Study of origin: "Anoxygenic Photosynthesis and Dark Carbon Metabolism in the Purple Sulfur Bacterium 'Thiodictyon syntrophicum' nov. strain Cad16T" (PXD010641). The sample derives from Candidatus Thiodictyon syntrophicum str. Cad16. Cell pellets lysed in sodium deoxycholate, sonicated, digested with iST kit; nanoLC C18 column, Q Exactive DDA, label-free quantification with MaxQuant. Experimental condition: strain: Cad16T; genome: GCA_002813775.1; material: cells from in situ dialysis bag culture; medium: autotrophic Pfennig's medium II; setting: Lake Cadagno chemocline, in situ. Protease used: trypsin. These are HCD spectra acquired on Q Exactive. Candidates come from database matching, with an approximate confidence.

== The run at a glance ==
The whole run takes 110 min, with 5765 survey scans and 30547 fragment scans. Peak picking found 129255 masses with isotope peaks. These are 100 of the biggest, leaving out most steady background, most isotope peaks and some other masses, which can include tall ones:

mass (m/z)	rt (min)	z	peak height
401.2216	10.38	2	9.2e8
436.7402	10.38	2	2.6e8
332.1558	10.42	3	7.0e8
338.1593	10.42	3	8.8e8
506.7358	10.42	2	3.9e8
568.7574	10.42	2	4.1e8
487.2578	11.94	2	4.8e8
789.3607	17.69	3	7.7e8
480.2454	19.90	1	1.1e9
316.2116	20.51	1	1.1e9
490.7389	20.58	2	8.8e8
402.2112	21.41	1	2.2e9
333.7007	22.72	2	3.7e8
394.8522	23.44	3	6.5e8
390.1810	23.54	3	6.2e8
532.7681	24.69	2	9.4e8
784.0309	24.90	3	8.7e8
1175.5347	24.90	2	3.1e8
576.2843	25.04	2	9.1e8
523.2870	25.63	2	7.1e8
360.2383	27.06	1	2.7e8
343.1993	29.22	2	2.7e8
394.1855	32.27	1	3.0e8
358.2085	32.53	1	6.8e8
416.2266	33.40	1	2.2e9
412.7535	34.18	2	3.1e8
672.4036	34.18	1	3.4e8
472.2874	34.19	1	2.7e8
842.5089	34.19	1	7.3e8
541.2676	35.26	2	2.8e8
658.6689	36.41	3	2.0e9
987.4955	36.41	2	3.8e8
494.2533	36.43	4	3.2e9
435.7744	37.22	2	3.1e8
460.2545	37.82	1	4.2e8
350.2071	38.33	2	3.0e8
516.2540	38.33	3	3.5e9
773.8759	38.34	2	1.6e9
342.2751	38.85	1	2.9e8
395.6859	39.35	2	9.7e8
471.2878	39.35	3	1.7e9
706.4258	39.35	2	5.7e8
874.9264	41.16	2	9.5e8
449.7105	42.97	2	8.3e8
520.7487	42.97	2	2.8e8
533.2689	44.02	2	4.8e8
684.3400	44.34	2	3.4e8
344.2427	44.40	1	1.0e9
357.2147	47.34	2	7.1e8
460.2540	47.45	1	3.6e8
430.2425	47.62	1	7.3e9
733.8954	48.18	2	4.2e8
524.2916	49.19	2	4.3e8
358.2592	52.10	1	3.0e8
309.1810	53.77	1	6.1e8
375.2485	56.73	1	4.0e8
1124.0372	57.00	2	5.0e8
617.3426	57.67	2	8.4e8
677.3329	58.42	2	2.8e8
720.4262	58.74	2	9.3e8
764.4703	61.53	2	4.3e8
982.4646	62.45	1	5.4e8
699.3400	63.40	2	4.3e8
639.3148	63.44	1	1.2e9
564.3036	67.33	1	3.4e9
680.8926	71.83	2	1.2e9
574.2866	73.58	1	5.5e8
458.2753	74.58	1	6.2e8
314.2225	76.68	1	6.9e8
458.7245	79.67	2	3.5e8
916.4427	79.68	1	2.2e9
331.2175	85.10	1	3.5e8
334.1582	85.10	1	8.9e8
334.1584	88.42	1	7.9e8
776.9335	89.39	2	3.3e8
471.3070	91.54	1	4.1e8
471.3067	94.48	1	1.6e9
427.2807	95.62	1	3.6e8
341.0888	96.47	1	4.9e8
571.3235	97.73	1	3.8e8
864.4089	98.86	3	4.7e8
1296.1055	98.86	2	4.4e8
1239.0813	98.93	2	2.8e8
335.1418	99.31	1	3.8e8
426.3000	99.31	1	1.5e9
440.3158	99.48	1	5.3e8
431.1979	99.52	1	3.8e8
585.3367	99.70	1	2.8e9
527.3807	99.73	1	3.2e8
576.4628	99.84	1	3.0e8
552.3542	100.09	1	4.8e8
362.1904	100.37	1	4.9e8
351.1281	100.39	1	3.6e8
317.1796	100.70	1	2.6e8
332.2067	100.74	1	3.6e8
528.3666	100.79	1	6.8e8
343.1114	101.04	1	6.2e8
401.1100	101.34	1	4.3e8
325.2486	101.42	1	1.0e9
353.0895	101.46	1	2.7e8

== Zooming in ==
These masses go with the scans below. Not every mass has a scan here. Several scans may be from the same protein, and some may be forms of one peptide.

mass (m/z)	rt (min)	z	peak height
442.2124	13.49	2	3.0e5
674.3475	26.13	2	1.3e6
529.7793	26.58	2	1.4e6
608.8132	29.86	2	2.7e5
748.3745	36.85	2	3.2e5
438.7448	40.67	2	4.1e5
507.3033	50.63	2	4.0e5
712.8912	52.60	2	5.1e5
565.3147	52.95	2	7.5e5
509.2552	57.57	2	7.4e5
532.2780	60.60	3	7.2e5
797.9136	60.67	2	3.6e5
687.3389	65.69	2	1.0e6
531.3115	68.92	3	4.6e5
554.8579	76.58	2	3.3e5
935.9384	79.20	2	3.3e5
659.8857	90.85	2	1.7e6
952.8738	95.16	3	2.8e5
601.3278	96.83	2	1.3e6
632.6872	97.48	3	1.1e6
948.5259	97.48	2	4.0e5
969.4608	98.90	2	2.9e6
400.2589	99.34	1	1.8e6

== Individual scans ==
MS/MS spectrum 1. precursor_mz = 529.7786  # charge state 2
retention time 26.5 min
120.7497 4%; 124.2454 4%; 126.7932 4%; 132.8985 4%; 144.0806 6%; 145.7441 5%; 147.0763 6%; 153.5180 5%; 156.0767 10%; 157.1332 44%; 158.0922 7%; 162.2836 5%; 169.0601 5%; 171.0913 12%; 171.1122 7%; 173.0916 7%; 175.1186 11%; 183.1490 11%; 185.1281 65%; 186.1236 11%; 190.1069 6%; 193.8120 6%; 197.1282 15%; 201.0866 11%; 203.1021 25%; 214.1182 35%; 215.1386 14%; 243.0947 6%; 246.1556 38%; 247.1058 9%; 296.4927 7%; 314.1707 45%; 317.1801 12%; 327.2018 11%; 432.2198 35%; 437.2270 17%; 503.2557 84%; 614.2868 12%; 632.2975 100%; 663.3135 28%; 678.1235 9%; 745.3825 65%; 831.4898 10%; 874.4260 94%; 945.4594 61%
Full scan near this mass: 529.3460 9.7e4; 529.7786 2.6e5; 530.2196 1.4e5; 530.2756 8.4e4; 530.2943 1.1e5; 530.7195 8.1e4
Matches: {"IAEIEAGEAR": "secure, 99%"}
From: Recombination-associated protein RdgC (rdgC, A0A2K8U2Y0, Candidatus Thiodictyon)
Ions assigned: [(632.2975, "y6"), (874.4260, "y8"), (503.2557, "y5"), (745.3825, "y7"), (185.1281, "b2"), (945.4594, "y9"), (314.1707, "b3"), (157.1332, "a2"), (246.1556, "y2"), (432.2198, "y4"), (614.2868, "y6-H2O"), (175.1186, "y1"), (201.0866, "internal AE"), (173.0916, "internal AE-CO"), (158.0922, "y1-NH3")]

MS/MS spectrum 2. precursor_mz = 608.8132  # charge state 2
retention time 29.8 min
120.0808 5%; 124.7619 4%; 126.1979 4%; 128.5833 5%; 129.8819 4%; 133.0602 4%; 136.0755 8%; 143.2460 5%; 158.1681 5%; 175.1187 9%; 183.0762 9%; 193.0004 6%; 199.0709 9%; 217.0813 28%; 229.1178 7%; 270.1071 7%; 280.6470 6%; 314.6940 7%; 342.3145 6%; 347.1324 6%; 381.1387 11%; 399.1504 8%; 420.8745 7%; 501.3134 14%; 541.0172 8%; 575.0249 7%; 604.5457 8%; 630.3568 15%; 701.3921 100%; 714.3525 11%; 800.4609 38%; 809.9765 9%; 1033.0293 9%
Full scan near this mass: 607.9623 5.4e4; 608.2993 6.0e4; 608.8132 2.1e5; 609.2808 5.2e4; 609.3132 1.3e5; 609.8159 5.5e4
Matches: {"EASEVAEGAVVR": "probable, 90%"}
From: Response regulatory domain-containing protein (THSYN_28460, A0A2K8UHA6, Candidatus Thiodictyon)
Ions assigned: [(701.3921, "y7"), (800.4609, "y8"), (217.0813, "internal SE"), (630.3568, "y6"), (501.3134, "y5"), (199.0709, "internal SE-H2O"), (175.1187, "y1"), (183.0762, "b2-H2O"), (399.1504, "b4-H2O"), (229.1178, "internal EV"), (270.1071, "b3-H2O")]

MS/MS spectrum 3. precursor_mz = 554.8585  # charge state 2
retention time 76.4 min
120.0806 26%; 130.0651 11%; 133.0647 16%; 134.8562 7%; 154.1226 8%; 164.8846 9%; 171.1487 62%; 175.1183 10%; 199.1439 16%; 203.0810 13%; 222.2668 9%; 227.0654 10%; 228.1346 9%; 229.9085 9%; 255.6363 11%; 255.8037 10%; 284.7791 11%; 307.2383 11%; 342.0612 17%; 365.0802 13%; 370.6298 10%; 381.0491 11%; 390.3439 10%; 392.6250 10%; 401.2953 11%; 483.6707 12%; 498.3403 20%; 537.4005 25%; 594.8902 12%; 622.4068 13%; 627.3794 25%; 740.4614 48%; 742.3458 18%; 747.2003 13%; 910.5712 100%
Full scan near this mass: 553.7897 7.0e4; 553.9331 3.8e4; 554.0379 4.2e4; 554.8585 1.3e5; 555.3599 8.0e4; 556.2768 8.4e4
Matches: {"VVGLIEPLLR": "secure, 99%"}
From: Response regulatory domain-containing protein (THSYN_28460, A0A2K8UHA6, Candidatus Thiodictyon)
Ions assigned: [(910.5712, "y8"), (171.1487, "a2"), (740.4614, "y6"), (627.3794, "y5"), (498.3403, "y4"), (199.1439, "b2"), (175.1183, "y1")]

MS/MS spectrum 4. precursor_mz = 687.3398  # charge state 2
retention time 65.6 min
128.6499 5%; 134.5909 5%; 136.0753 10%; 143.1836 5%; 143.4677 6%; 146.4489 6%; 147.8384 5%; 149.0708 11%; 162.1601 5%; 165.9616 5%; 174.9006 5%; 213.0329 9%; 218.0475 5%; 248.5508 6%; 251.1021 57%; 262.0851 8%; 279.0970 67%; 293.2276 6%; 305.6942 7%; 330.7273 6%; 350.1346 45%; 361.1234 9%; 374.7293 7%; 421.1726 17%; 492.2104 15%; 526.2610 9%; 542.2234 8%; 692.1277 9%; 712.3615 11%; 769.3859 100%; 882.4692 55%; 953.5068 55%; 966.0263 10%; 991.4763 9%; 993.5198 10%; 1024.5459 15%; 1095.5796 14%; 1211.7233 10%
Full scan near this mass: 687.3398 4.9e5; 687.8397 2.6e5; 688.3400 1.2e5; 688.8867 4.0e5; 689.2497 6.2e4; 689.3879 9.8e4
Matches: {"DYAAALGSVTSYR": "secure, 99%"}
From: Heat-shock protein (THSYN_02525, A0A2K8U2X9, Candidatus Thiodictyon)
Ions assigned: [(769.3859, "y7"), (279.0970, "b2"), (251.1021, "a2"), (953.5068, "y9"), (882.4692, "y8"), (350.1346, "b3"), (421.1726, "b4"), (492.2104, "b5"), (1024.5459, "y10"), (1095.5796, "y11"), (712.3615, "y6"), (136.0753, "Y immonium"), (526.2610, "y4")]

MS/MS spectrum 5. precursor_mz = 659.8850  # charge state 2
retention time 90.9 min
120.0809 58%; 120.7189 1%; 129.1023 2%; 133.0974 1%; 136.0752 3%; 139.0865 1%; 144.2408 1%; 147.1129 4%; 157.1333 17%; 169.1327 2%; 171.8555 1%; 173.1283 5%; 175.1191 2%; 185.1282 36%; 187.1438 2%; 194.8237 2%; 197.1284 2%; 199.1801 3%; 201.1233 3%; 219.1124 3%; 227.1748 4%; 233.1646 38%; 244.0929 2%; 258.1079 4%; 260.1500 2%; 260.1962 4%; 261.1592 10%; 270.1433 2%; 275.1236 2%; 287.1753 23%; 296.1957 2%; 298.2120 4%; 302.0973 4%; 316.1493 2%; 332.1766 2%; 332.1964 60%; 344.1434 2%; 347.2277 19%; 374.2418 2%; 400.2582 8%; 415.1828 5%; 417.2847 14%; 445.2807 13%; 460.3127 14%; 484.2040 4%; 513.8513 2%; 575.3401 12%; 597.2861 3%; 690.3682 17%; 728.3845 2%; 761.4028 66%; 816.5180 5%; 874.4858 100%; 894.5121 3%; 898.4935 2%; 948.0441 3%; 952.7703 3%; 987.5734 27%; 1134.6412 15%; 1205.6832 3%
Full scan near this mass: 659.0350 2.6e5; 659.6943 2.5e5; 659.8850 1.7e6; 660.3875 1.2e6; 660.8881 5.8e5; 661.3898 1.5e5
Matches: {"LAFILADDLSLK": "secure, 99%"}
From: Recombination-associated protein RdgC (rdgC, A0A2K8U2Y0, Candidatus Thiodictyon)
Ions assigned: [(874.4858, "y8"), (761.4028, "y7"), (332.1964, "b3"), (120.0809, "F immonium"), (233.1646, "internal FI-CO"), (185.1282, "b2"), (987.5734, "y9"), (347.2277, "y3"), (690.3682, "y6"), (157.1333, "a2"), (1134.6412, "y10"), (460.3127, "y4"), (417.2847, "a4"), (445.2807, "b4"), (575.3401, "y5"), (261.1592, "internal FI"), (415.1828, "internal LADD"), (173.1283, "internal LS-CO"), (147.1129, "y1"), (302.0973, "internal ADD"), (227.1748, "internal IL"), (260.1962, "y2"), (298.2120, "internal ILA"), (201.1233, "internal LS"), (199.1801, "internal IL-CO"), (219.1124, "internal AF"), (1205.6832, "y11"), (316.1493, "internal DLS"), (129.1023, "y1-H2O"), (374.2418, "internal FIL"), (344.1434, "internal DDL")]

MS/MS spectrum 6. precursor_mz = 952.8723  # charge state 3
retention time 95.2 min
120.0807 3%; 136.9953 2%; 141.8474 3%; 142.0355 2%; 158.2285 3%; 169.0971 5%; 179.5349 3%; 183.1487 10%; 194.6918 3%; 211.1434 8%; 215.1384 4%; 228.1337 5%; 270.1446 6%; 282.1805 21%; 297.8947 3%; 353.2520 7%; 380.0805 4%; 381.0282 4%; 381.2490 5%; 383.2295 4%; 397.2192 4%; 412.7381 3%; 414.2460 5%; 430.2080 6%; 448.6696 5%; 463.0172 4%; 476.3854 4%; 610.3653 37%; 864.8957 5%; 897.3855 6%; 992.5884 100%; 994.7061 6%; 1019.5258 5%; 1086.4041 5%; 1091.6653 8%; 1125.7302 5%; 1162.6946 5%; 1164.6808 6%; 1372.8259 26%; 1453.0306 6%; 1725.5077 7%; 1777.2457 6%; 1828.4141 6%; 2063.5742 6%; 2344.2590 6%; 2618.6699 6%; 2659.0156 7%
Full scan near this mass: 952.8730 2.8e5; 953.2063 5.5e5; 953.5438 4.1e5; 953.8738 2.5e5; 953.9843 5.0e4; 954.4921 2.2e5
Matches: {"AAATNAVEPFGQILTPIAVPATLPVPAAR": "probable, 90%"}
From: PLD phosphodiesterase domain-containing protein (THSYN_13705, A0A2K8U8H4, Candidatus Thiodictyon)
Ions assigned: [(992.5884, "y10"), (610.3653, "y6"), (1372.8259, "y14"), (282.1805, "internal PIA"), (183.1487, "internal PI-CO"), (211.1434, "internal PI"), (1091.6653, "y11"), (2344.2590, "b24"), (270.1446, "internal PAT"), (430.2080, "internal PFGQ"), (381.2490, "internal PIAV"), (414.2460, "y4"), (169.0971, "internal PA"), (1162.6946, "y12"), (215.1384, "internal LT"), (383.2295, "internal TPIA"), (397.2192, "y4-NH3"), (120.0807, "F immonium")]

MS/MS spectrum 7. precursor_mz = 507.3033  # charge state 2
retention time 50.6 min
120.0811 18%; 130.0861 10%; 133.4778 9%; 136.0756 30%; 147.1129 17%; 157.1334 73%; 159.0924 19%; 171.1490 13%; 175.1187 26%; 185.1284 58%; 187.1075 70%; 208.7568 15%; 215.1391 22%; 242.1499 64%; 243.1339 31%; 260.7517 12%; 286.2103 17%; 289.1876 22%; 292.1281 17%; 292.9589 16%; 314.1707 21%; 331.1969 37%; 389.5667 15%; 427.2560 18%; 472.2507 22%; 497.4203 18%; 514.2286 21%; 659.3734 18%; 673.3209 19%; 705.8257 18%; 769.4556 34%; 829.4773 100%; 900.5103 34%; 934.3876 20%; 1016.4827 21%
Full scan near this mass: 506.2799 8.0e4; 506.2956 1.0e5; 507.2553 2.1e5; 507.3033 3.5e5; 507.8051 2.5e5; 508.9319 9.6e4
Matches: {"LAGLDAAIAAK": "probable, 90%"}
From: Response regulatory domain-containing protein (THSYN_28460, A0A2K8UHA6, Candidatus Thiodictyon)
Ions assigned: [(829.4773, "y9"), (157.1334, "a2"), (242.1499, "b3"), (185.1284, "b2"), (900.5103, "y10"), (289.1876, "y3"), (659.3734, "y7"), (147.1129, "y1"), (130.0861, "y1-NH3")]

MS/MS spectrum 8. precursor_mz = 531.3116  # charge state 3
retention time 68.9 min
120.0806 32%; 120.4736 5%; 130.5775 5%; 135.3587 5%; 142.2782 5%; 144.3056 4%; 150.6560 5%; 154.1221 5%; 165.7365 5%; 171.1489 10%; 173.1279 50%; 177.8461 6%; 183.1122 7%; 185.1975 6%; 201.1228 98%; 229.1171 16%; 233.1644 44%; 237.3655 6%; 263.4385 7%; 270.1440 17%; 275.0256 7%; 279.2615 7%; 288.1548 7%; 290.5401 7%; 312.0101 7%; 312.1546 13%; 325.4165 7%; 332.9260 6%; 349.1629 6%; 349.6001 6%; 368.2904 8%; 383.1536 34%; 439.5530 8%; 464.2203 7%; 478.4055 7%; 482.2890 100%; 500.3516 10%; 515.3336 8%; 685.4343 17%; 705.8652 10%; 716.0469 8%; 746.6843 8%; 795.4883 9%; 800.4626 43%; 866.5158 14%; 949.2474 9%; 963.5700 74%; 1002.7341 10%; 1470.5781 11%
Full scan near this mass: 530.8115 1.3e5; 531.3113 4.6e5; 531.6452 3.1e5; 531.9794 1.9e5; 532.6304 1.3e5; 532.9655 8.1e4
Matches: {"DLTVSIPAGTHVLIR": "probable, 90%"}
From: ABC transporter (THSYN_09825, A0A2K8U725, Candidatus Thiodictyon)
Ions assigned: [(482.2890, "y9^2"), (201.1228, "a2"), (963.5700, "y9"), (270.1440, "internal TVS-H2O"), (229.1171, "b2"), (866.5158, "y8"), (312.1546, "b3-H2O"), (500.3516, "y4"), (464.2203, "internal PAGTH"), (288.1548, "internal TVS")]

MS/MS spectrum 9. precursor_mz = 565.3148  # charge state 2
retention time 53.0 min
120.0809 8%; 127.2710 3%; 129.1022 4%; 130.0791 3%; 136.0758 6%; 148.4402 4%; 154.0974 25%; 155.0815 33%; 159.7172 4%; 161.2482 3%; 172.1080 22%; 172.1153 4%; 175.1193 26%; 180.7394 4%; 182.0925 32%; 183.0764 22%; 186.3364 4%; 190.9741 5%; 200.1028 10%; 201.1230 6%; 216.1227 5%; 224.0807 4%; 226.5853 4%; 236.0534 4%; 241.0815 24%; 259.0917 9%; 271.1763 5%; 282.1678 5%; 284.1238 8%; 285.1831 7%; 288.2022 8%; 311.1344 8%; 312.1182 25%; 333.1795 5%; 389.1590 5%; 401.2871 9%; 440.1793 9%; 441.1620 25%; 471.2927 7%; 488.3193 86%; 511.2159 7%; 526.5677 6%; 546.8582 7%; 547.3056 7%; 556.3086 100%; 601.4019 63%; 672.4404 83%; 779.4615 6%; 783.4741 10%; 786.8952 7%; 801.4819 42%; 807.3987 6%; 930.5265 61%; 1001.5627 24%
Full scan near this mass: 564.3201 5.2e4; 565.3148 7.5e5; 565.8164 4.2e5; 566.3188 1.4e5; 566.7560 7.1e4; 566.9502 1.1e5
Matches: {"QAEEAISLLR": "secure, 99%"}
From: Recombination-associated protein RdgC (rdgC, A0A2K8U2Y0, Candidatus Thiodictyon)
Ions assigned: [(556.3086, "parent-H2O^2"), (488.3193, "y4"), (672.4404, "y6"), (601.4019, "y5"), (930.5265, "y8"), (801.4819, "y7"), (182.0925, "b2-H2O"), (175.1193, "y1"), (312.1182, "b3-NH3"), (441.1620, "b4-NH3"), (1001.5627, "y9"), (241.0815, "internal EE-H2O"), (172.1080, "a2"), (183.0764, "b2-NH3"), (783.4741, "y7-H2O"), (200.1028, "b2"), (259.0917, "internal EE"), (440.1793, "b4-H2O"), (401.2871, "y3"), (311.1344, "b3-H2O"), (288.2022, "y2"), (471.2927, "y4-NH3"), (511.2159, "b5-H2O"), (201.1230, "internal IS"), (271.1763, "y2-NH3")]

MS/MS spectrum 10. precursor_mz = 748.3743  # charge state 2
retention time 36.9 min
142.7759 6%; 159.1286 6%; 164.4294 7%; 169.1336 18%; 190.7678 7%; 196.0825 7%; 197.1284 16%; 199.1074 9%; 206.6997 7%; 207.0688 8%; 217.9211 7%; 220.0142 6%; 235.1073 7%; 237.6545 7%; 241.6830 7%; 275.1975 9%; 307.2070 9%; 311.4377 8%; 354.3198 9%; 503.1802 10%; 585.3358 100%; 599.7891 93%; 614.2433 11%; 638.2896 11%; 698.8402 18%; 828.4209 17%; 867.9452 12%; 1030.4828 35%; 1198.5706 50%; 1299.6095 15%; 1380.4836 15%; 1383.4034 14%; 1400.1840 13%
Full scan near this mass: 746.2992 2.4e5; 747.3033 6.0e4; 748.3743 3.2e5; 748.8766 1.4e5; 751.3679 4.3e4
Matches: {"VPTPASDQDPELAR": "probable, 90%"}
From: Response regulatory domain-containing protein (THSYN_28460, A0A2K8UHA6, Candidatus Thiodictyon)
Ions assigned: [(585.3358, "y5"), (599.7891, "y11^2"), (1198.5706, "y11"), (1030.4828, "y9"), (698.8402, "y13^2"), (169.1336, "a2"), (828.4209, "y7"), (197.1284, "b2"), (1299.6095, "y12"), (614.2433, "internal PASDQD"), (199.1074, "internal PT")]

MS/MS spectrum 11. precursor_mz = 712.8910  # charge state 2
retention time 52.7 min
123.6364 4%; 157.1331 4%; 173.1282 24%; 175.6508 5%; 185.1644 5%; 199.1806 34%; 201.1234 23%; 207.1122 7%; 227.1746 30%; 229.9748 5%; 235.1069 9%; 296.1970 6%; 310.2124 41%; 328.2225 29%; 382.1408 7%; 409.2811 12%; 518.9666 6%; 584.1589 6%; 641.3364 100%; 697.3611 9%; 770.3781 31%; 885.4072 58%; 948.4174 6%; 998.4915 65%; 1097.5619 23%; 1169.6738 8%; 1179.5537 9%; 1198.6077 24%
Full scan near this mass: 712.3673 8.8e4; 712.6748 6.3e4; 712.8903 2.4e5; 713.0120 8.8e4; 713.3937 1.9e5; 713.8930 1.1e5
Matches: {"ILTVIDEPGPQSR": "secure, 99%"}
From: PLD phosphodiesterase domain-containing protein (THSYN_13705, A0A2K8U8H4, Candidatus Thiodictyon)
Ions assigned: [(641.3364, "y6"), (998.4915, "y9"), (885.4072, "y8"), (310.2124, "b3-H2O"), (199.1806, "a2"), (770.3781, "y7"), (227.1746, "b2"), (328.2225, "b3"), (173.1282, "internal TV-CO"), (1198.6077, "y11"), (201.1234, "internal TV"), (1097.5619, "y10"), (409.2811, "b4-H2O")]

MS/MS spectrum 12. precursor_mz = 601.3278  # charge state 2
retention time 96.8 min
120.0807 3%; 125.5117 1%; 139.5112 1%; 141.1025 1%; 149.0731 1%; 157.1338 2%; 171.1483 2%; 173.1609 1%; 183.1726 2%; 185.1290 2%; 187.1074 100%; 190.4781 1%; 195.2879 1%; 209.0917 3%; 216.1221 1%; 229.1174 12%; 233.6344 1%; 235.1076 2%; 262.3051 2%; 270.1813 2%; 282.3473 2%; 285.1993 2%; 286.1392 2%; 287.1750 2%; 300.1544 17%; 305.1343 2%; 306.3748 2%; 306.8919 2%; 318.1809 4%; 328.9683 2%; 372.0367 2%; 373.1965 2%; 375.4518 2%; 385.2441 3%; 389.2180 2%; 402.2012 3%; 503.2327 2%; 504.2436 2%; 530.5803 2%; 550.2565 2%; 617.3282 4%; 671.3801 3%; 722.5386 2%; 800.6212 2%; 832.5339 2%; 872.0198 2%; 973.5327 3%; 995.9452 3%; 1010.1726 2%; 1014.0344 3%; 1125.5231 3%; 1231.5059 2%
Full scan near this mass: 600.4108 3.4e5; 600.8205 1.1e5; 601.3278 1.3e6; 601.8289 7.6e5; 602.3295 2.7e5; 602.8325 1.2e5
Matches: {"LDALFGLVGEPA": "probable, 90%"}
From: Recombination-associated protein RdgC (rdgC, A0A2K8U2Y0, Candidatus Thiodictyon)
Ions assigned: [(187.1074, "y2"), (300.1544, "b3"), (229.1174, "b2"), (318.1809, "internal LFG"), (617.3282, "b6"), (120.0807, "F immonium"), (973.5327, "y10"), (389.2180, "internal ALFG"), (157.1338, "internal AL-CO"), (286.1392, "internal VGE"), (270.1813, "internal GLV"), (185.1290, "internal AL")]

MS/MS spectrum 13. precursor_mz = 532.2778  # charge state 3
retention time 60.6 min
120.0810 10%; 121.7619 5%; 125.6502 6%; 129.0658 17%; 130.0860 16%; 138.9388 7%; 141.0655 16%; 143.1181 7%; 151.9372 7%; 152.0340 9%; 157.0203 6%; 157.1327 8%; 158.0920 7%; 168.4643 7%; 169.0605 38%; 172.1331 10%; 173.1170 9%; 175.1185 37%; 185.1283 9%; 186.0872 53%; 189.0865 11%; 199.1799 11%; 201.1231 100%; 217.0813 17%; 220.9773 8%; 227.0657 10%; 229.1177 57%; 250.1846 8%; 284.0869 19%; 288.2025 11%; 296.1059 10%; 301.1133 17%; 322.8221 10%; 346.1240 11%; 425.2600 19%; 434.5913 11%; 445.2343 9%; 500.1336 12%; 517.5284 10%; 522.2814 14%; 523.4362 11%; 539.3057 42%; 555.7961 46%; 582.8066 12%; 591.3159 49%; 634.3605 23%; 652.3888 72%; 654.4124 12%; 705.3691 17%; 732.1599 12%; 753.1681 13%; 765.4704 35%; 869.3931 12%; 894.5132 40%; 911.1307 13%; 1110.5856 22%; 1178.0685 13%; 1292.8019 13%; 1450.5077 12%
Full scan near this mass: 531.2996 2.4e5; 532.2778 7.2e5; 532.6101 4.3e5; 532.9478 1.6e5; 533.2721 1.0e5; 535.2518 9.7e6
Matches: {"GQDLASEEILNHLR": "secure, 99%"}
From: Recombination-associated protein RdgC (rdgC, A0A2K8U2Y0, Candidatus Thiodictyon)
Ions assigned: [(201.1231, "internal DL-CO"), (652.3888, "y5"), (229.1177, "internal DL"), (186.0872, "b2"), (591.3159, "y10^2"), (555.7961, "y9^2"), (539.3057, "y4"), (894.5132, "y7"), (169.0605, "b2-NH3"), (175.1185, "y1"), (765.4704, "y6"), (1110.5856, "y9"), (284.0869, "b3-NH3"), (425.2600, "y3"), (301.1133, "b3"), (217.0813, "internal SE"), (705.3691, "y12^2"), (522.2814, "y4-NH3"), (582.8066, "y10-NH3^2"), (346.1240, "internal SEE"), (288.2025, "y2"), (189.0865, "internal SE-CO"), (185.1283, "internal LA"), (157.1327, "internal LA-CO"), (158.0920, "a2")]

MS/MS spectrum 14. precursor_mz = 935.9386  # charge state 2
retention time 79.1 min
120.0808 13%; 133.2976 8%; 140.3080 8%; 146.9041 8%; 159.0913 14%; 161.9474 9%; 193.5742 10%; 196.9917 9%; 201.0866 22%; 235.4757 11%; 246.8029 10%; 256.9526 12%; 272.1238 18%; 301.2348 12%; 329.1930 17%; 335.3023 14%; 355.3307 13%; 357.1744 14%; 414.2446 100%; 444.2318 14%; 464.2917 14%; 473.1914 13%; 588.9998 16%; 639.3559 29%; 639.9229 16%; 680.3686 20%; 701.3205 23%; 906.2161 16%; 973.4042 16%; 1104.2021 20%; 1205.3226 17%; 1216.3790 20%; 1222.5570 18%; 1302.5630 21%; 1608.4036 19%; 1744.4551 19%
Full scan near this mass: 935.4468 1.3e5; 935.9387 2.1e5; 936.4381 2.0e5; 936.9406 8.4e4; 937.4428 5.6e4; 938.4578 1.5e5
Matches: {"VGDALLDEIEDGDDPAAR": "probable, 90%"}
From: Recombination-associated protein RdgC (rdgC, A0A2K8U2Y0, Candidatus Thiodictyon)
Ions assigned: [(414.2446, "y4"), (701.3205, "y7"), (272.1238, "b3"), (357.1744, "internal GDAL"), (473.1914, "y9^2")]

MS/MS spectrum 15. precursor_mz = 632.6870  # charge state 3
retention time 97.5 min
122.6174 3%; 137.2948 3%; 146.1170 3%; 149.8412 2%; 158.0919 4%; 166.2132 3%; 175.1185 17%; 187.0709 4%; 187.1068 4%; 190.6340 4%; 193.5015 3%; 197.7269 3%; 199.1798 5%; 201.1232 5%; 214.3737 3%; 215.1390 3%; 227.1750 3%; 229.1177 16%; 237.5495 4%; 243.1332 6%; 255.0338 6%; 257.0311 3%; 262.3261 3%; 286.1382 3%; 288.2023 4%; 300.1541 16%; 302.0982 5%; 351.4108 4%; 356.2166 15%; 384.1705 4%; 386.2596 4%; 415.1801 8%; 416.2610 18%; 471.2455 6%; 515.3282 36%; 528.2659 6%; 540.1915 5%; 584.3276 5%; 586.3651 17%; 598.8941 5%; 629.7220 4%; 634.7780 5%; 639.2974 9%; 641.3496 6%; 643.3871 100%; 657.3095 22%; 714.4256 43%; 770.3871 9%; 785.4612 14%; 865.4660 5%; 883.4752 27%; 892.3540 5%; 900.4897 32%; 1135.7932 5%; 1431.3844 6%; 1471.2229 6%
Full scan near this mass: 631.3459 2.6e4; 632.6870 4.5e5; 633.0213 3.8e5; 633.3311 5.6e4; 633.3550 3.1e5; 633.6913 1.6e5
Matches: {"LDGELLELLDAAGAVQLR": "secure, 99%"}
From: Heat-shock protein (THSYN_02525, A0A2K8U2X9, Candidatus Thiodictyon)
Ions assigned: [(643.3871, "y6"), (714.4256, "y7"), (515.3282, "y4"), (900.4897, "y9"), (883.4752, "b8"), (416.2610, "y3"), (586.3651, "y5"), (175.1185, "y1"), (229.1177, "b2"), (300.1541, "internal GEL"), (356.2166, "internal ELL"), (785.4612, "y8"), (770.3871, "b7"), (415.1801, "b4"), (641.3496, "b6"), (471.2455, "internal ELLD"), (528.2659, "b5"), (243.1332, "internal EL"), (302.0982, "internal DGE"), (865.4660, "b8-H2O"), (199.1798, "internal LL-CO"), (201.1232, "a2"), (187.0709, "internal GE"), (288.2023, "y2"), (158.0919, "y1-NH3"), (227.1750, "internal LL"), (215.1390, "internal EL-CO"), (286.1382, "b3")]

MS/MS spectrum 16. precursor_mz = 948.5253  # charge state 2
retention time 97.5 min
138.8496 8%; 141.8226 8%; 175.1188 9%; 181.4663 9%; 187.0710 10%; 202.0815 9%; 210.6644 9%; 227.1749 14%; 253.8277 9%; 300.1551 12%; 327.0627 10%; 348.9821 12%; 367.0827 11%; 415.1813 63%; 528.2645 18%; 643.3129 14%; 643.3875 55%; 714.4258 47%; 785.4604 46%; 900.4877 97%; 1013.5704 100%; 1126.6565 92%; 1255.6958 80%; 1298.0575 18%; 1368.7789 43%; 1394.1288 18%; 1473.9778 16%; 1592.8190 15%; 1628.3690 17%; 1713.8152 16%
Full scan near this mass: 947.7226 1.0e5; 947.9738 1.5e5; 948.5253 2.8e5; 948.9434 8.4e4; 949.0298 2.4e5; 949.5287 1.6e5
Same neutral mass as scan 15, in a different charge state and at about the same time. Recurring here: scan 15's b4, b5, y1, y6, y7, y8 and y9.
Matches: {"LDGELLELLDAAGAVQLR": "secure, 99%"}
From: Heat-shock protein (THSYN_02525, A0A2K8U2X9, Candidatus Thiodictyon)
Ions assigned: [(1013.5704, "y10"), (900.4877, "y9"), (1126.6565, "y11"), (1255.6958, "y12"), (415.1813, "b4"), (643.3875, "y6"), (714.4258, "y7"), (785.4604, "y8"), (1368.7789, "y13"), (528.2645, "b5"), (227.1749, "internal LL"), (300.1551, "internal GEL"), (187.0710, "internal GE"), (175.1188, "y1")]

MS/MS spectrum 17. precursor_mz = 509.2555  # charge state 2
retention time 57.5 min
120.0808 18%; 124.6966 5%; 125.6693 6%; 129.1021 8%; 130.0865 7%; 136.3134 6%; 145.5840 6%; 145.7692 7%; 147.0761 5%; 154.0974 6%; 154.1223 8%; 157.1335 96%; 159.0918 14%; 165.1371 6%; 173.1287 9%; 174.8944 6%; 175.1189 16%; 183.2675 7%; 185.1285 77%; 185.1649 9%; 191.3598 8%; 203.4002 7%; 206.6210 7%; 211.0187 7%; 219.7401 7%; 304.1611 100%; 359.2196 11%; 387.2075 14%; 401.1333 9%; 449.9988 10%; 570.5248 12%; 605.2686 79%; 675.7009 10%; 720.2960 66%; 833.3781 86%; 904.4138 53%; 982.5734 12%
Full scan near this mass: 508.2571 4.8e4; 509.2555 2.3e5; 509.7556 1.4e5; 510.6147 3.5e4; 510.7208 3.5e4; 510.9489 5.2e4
Matches: {"LALDWDER": "secure, 99%"}
From: Recombination-associated protein RdgC (rdgC, A0A2K8U2Y0, Candidatus Thiodictyon)
Ions assigned: [(304.1611, "y2"), (157.1335, "a2"), (833.3781, "y6"), (605.2686, "y4"), (185.1285, "b2"), (720.2960, "y5"), (904.4138, "y7"), (175.1189, "y1"), (159.0918, "W immonium")]

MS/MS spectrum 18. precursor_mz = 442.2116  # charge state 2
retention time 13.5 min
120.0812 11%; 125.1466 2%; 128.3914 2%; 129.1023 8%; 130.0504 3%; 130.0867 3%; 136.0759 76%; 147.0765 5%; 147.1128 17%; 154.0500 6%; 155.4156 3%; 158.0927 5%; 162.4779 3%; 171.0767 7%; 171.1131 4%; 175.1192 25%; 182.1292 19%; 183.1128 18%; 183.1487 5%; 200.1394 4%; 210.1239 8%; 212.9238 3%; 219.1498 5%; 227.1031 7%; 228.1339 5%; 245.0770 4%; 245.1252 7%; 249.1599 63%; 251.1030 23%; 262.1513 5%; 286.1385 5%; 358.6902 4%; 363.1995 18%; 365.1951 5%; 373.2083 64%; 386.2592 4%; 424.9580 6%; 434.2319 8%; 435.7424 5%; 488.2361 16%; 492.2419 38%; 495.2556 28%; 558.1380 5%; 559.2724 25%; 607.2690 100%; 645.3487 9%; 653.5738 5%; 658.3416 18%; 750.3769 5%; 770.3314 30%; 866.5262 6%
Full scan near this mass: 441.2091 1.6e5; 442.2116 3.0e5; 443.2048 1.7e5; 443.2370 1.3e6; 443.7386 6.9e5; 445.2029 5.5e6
Matches: {"LYDETSR": "secure, 99%"}
From: PLD phosphodiesterase domain-containing protein (THSYN_13705, A0A2K8U8H4, Candidatus Thiodictyon)
Ions assigned: [(607.2690, "y5"), (136.0759, "Y immonium"), (249.1599, "a2"), (492.2419, "y4"), (770.3314, "y6"), (175.1192, "y1"), (363.1995, "y3"), (245.1252, "y2-NH3"), (158.0927, "y1-NH3"), (262.1513, "y2"), (245.0770, "internal DE")]

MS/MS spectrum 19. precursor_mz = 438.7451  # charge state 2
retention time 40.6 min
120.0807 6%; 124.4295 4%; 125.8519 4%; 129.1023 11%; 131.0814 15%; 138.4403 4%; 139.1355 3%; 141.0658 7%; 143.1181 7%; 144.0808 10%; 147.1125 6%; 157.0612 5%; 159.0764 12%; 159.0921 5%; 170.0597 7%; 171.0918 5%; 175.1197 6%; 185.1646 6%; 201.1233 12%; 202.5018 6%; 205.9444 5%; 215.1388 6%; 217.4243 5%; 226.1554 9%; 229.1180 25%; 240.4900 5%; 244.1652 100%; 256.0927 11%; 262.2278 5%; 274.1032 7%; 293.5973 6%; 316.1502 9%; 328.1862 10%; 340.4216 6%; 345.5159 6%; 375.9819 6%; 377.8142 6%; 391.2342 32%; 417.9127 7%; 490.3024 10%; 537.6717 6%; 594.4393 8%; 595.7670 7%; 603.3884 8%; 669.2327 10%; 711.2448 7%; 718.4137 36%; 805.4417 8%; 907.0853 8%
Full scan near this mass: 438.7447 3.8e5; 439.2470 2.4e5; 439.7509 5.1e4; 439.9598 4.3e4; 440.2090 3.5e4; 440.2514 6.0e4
Matches: {"ASDIVFPK": "secure, 99%"}
From: PLD phosphodiesterase domain-containing protein (THSYN_13705, A0A2K8U8H4, Candidatus Thiodictyon)
Ions assigned: [(244.1652, "y2"), (718.4137, "y6"), (391.2342, "y3"), (229.1180, "internal DI"), (131.0814, "a2"), (159.0764, "b2"), (201.1233, "internal DI-CO"), (256.0927, "b3-H2O"), (129.1023, "y1-H2O"), (328.1862, "internal DIV"), (490.3024, "y4"), (226.1554, "y2-H2O"), (316.1502, "internal SDI"), (805.4417, "y7"), (603.3884, "y5"), (141.0658, "b2-H2O"), (274.1032, "b3"), (147.1125, "y1"), (120.0807, "F immonium")]

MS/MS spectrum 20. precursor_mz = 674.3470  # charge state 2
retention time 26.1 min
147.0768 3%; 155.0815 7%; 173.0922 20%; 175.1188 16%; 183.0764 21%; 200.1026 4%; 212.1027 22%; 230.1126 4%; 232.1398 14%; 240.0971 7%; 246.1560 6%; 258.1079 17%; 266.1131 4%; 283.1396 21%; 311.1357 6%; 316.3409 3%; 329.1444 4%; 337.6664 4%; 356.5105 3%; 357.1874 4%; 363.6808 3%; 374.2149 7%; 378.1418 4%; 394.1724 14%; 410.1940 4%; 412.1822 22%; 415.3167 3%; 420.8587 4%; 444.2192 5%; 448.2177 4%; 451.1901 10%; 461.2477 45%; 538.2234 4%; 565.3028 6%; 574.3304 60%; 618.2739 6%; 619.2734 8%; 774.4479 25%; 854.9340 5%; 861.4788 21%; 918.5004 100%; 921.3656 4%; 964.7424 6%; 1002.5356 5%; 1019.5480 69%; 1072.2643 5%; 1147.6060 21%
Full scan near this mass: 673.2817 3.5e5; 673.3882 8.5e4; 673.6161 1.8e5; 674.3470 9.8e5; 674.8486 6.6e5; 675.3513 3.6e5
Matches: {"EAGATGSTVISQAR": "secure, 99%"}
From: Transcriptional regulator (THSYN_01890, A0A2K8U463, Candidatus Thiodictyon)
Ions assigned: [(918.5004, "y9"), (1019.5480, "y10"), (574.3304, "y5"), (461.2477, "y4"), (774.4479, "y7"), (412.1822, "b5-H2O"), (861.4788, "y8"), (183.0764, "b2-H2O"), (1147.6060, "y12"), (173.0922, "a2"), (258.1079, "b3"), (175.1188, "y1"), (240.0971, "b3-H2O"), (374.2149, "y3"), (311.1357, "b4-H2O"), (246.1560, "y2"), (565.3028, "y12-H2O^2"), (444.2192, "y4-NH3"), (200.1026, "internal QA"), (230.1126, "a3"), (357.1874, "y3-NH3"), (329.1444, "b4")]

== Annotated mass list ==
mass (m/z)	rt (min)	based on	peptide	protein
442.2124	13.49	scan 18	LYDETSR	PLD phosphodiesterase domain-containing protein (A0A2K8U8H4)
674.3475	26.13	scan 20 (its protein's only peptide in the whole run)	EAGATGSTVISQAR	Transcriptional regulator (A0A2K8U463) (rests on one peptide)
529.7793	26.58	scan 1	IAEIEAGEAR	rdgC
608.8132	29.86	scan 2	EASEVAEGAVVR	Response regulatory domain-containing protein (A0A2K8UHA6)
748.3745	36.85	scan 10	VPTPASDQDPELAR	Response regulatory domain-containing protein (A0A2K8UHA6)
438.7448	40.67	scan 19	ASDIVFPK	PLD phosphodiesterase domain-containing protein (A0A2K8U8H4)
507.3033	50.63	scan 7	LAGLDAAIAAK	Response regulatory domain-containing protein (A0A2K8UHA6)
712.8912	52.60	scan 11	ILTVIDEPGPQSR	PLD phosphodiesterase domain-containing protein (A0A2K8U8H4)
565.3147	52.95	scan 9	QAEEAISLLR	rdgC
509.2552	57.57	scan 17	LALDWDER	rdgC
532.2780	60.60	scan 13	GQDLASEEILNHLR	rdgC
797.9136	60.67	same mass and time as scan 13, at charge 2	GQDLASEEILNHLR	rdgC
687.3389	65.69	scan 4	DYAAALGSVTSYR	Heat-shock protein (A0A2K8U2X9)
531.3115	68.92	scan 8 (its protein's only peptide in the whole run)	DLTVSIPAGTHVLIR	ABC transporter (A0A2K8U725) (rests on one peptide)
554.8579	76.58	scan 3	VVGLIEPLLR	Response regulatory domain-containing protein (A0A2K8UHA6)
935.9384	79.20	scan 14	VGDALLDEIEDGDDPAAR	rdgC
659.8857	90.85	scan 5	LAFILADDLSLK	rdgC
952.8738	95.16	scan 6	AAATNAVEPFGQILTPIAVPATLPVPAAR	PLD phosphodiesterase domain-containing protein (A0A2K8U8H4)
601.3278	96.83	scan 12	LDALFGLVGEPA	rdgC
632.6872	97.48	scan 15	LDGELLELLDAAGAVQLR	Heat-shock protein (A0A2K8U2X9)
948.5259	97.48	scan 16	LDGELLELLDAAGAVQLR	Heat-shock protein (A0A2K8U2X9)
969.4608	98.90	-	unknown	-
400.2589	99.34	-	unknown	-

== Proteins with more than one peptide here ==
- Scans 1, 5, 9, 12, 13, 14 and 17: 7 peptides of Recombination-associated protein RdgC (rdgC, A0A2K8U2Y0, Candidatus Thiodictyon). These scans cover residues 86-95, 144-153, 209-222, 230-249, 253-270 and 289-300 of its 300 residues.
- Scans 2, 3, 7 and 10: 4 peptides of Response regulatory domain-containing protein (THSYN_28460, A0A2K8UHA6, Candidatus Thiodictyon). These scans cover residues 143-156, 174-183, 288-298 and 306-317 of its 359 residues.
- Scans 4, 15 and 16: 2 peptides of Heat-shock protein (THSYN_02525, A0A2K8U2X9, Candidatus Thiodictyon). These scans cover residues 157-174 and 262-274 of its 357 residues.
- Scans 6, 11, 18 and 19: 4 peptides of PLD phosphodiesterase domain-containing protein (THSYN_13705, A0A2K8U8H4, Candidatus Thiodictyon). These scans cover residues 221-227, 426-454, 459-471 and 634-641 of its 658 residues.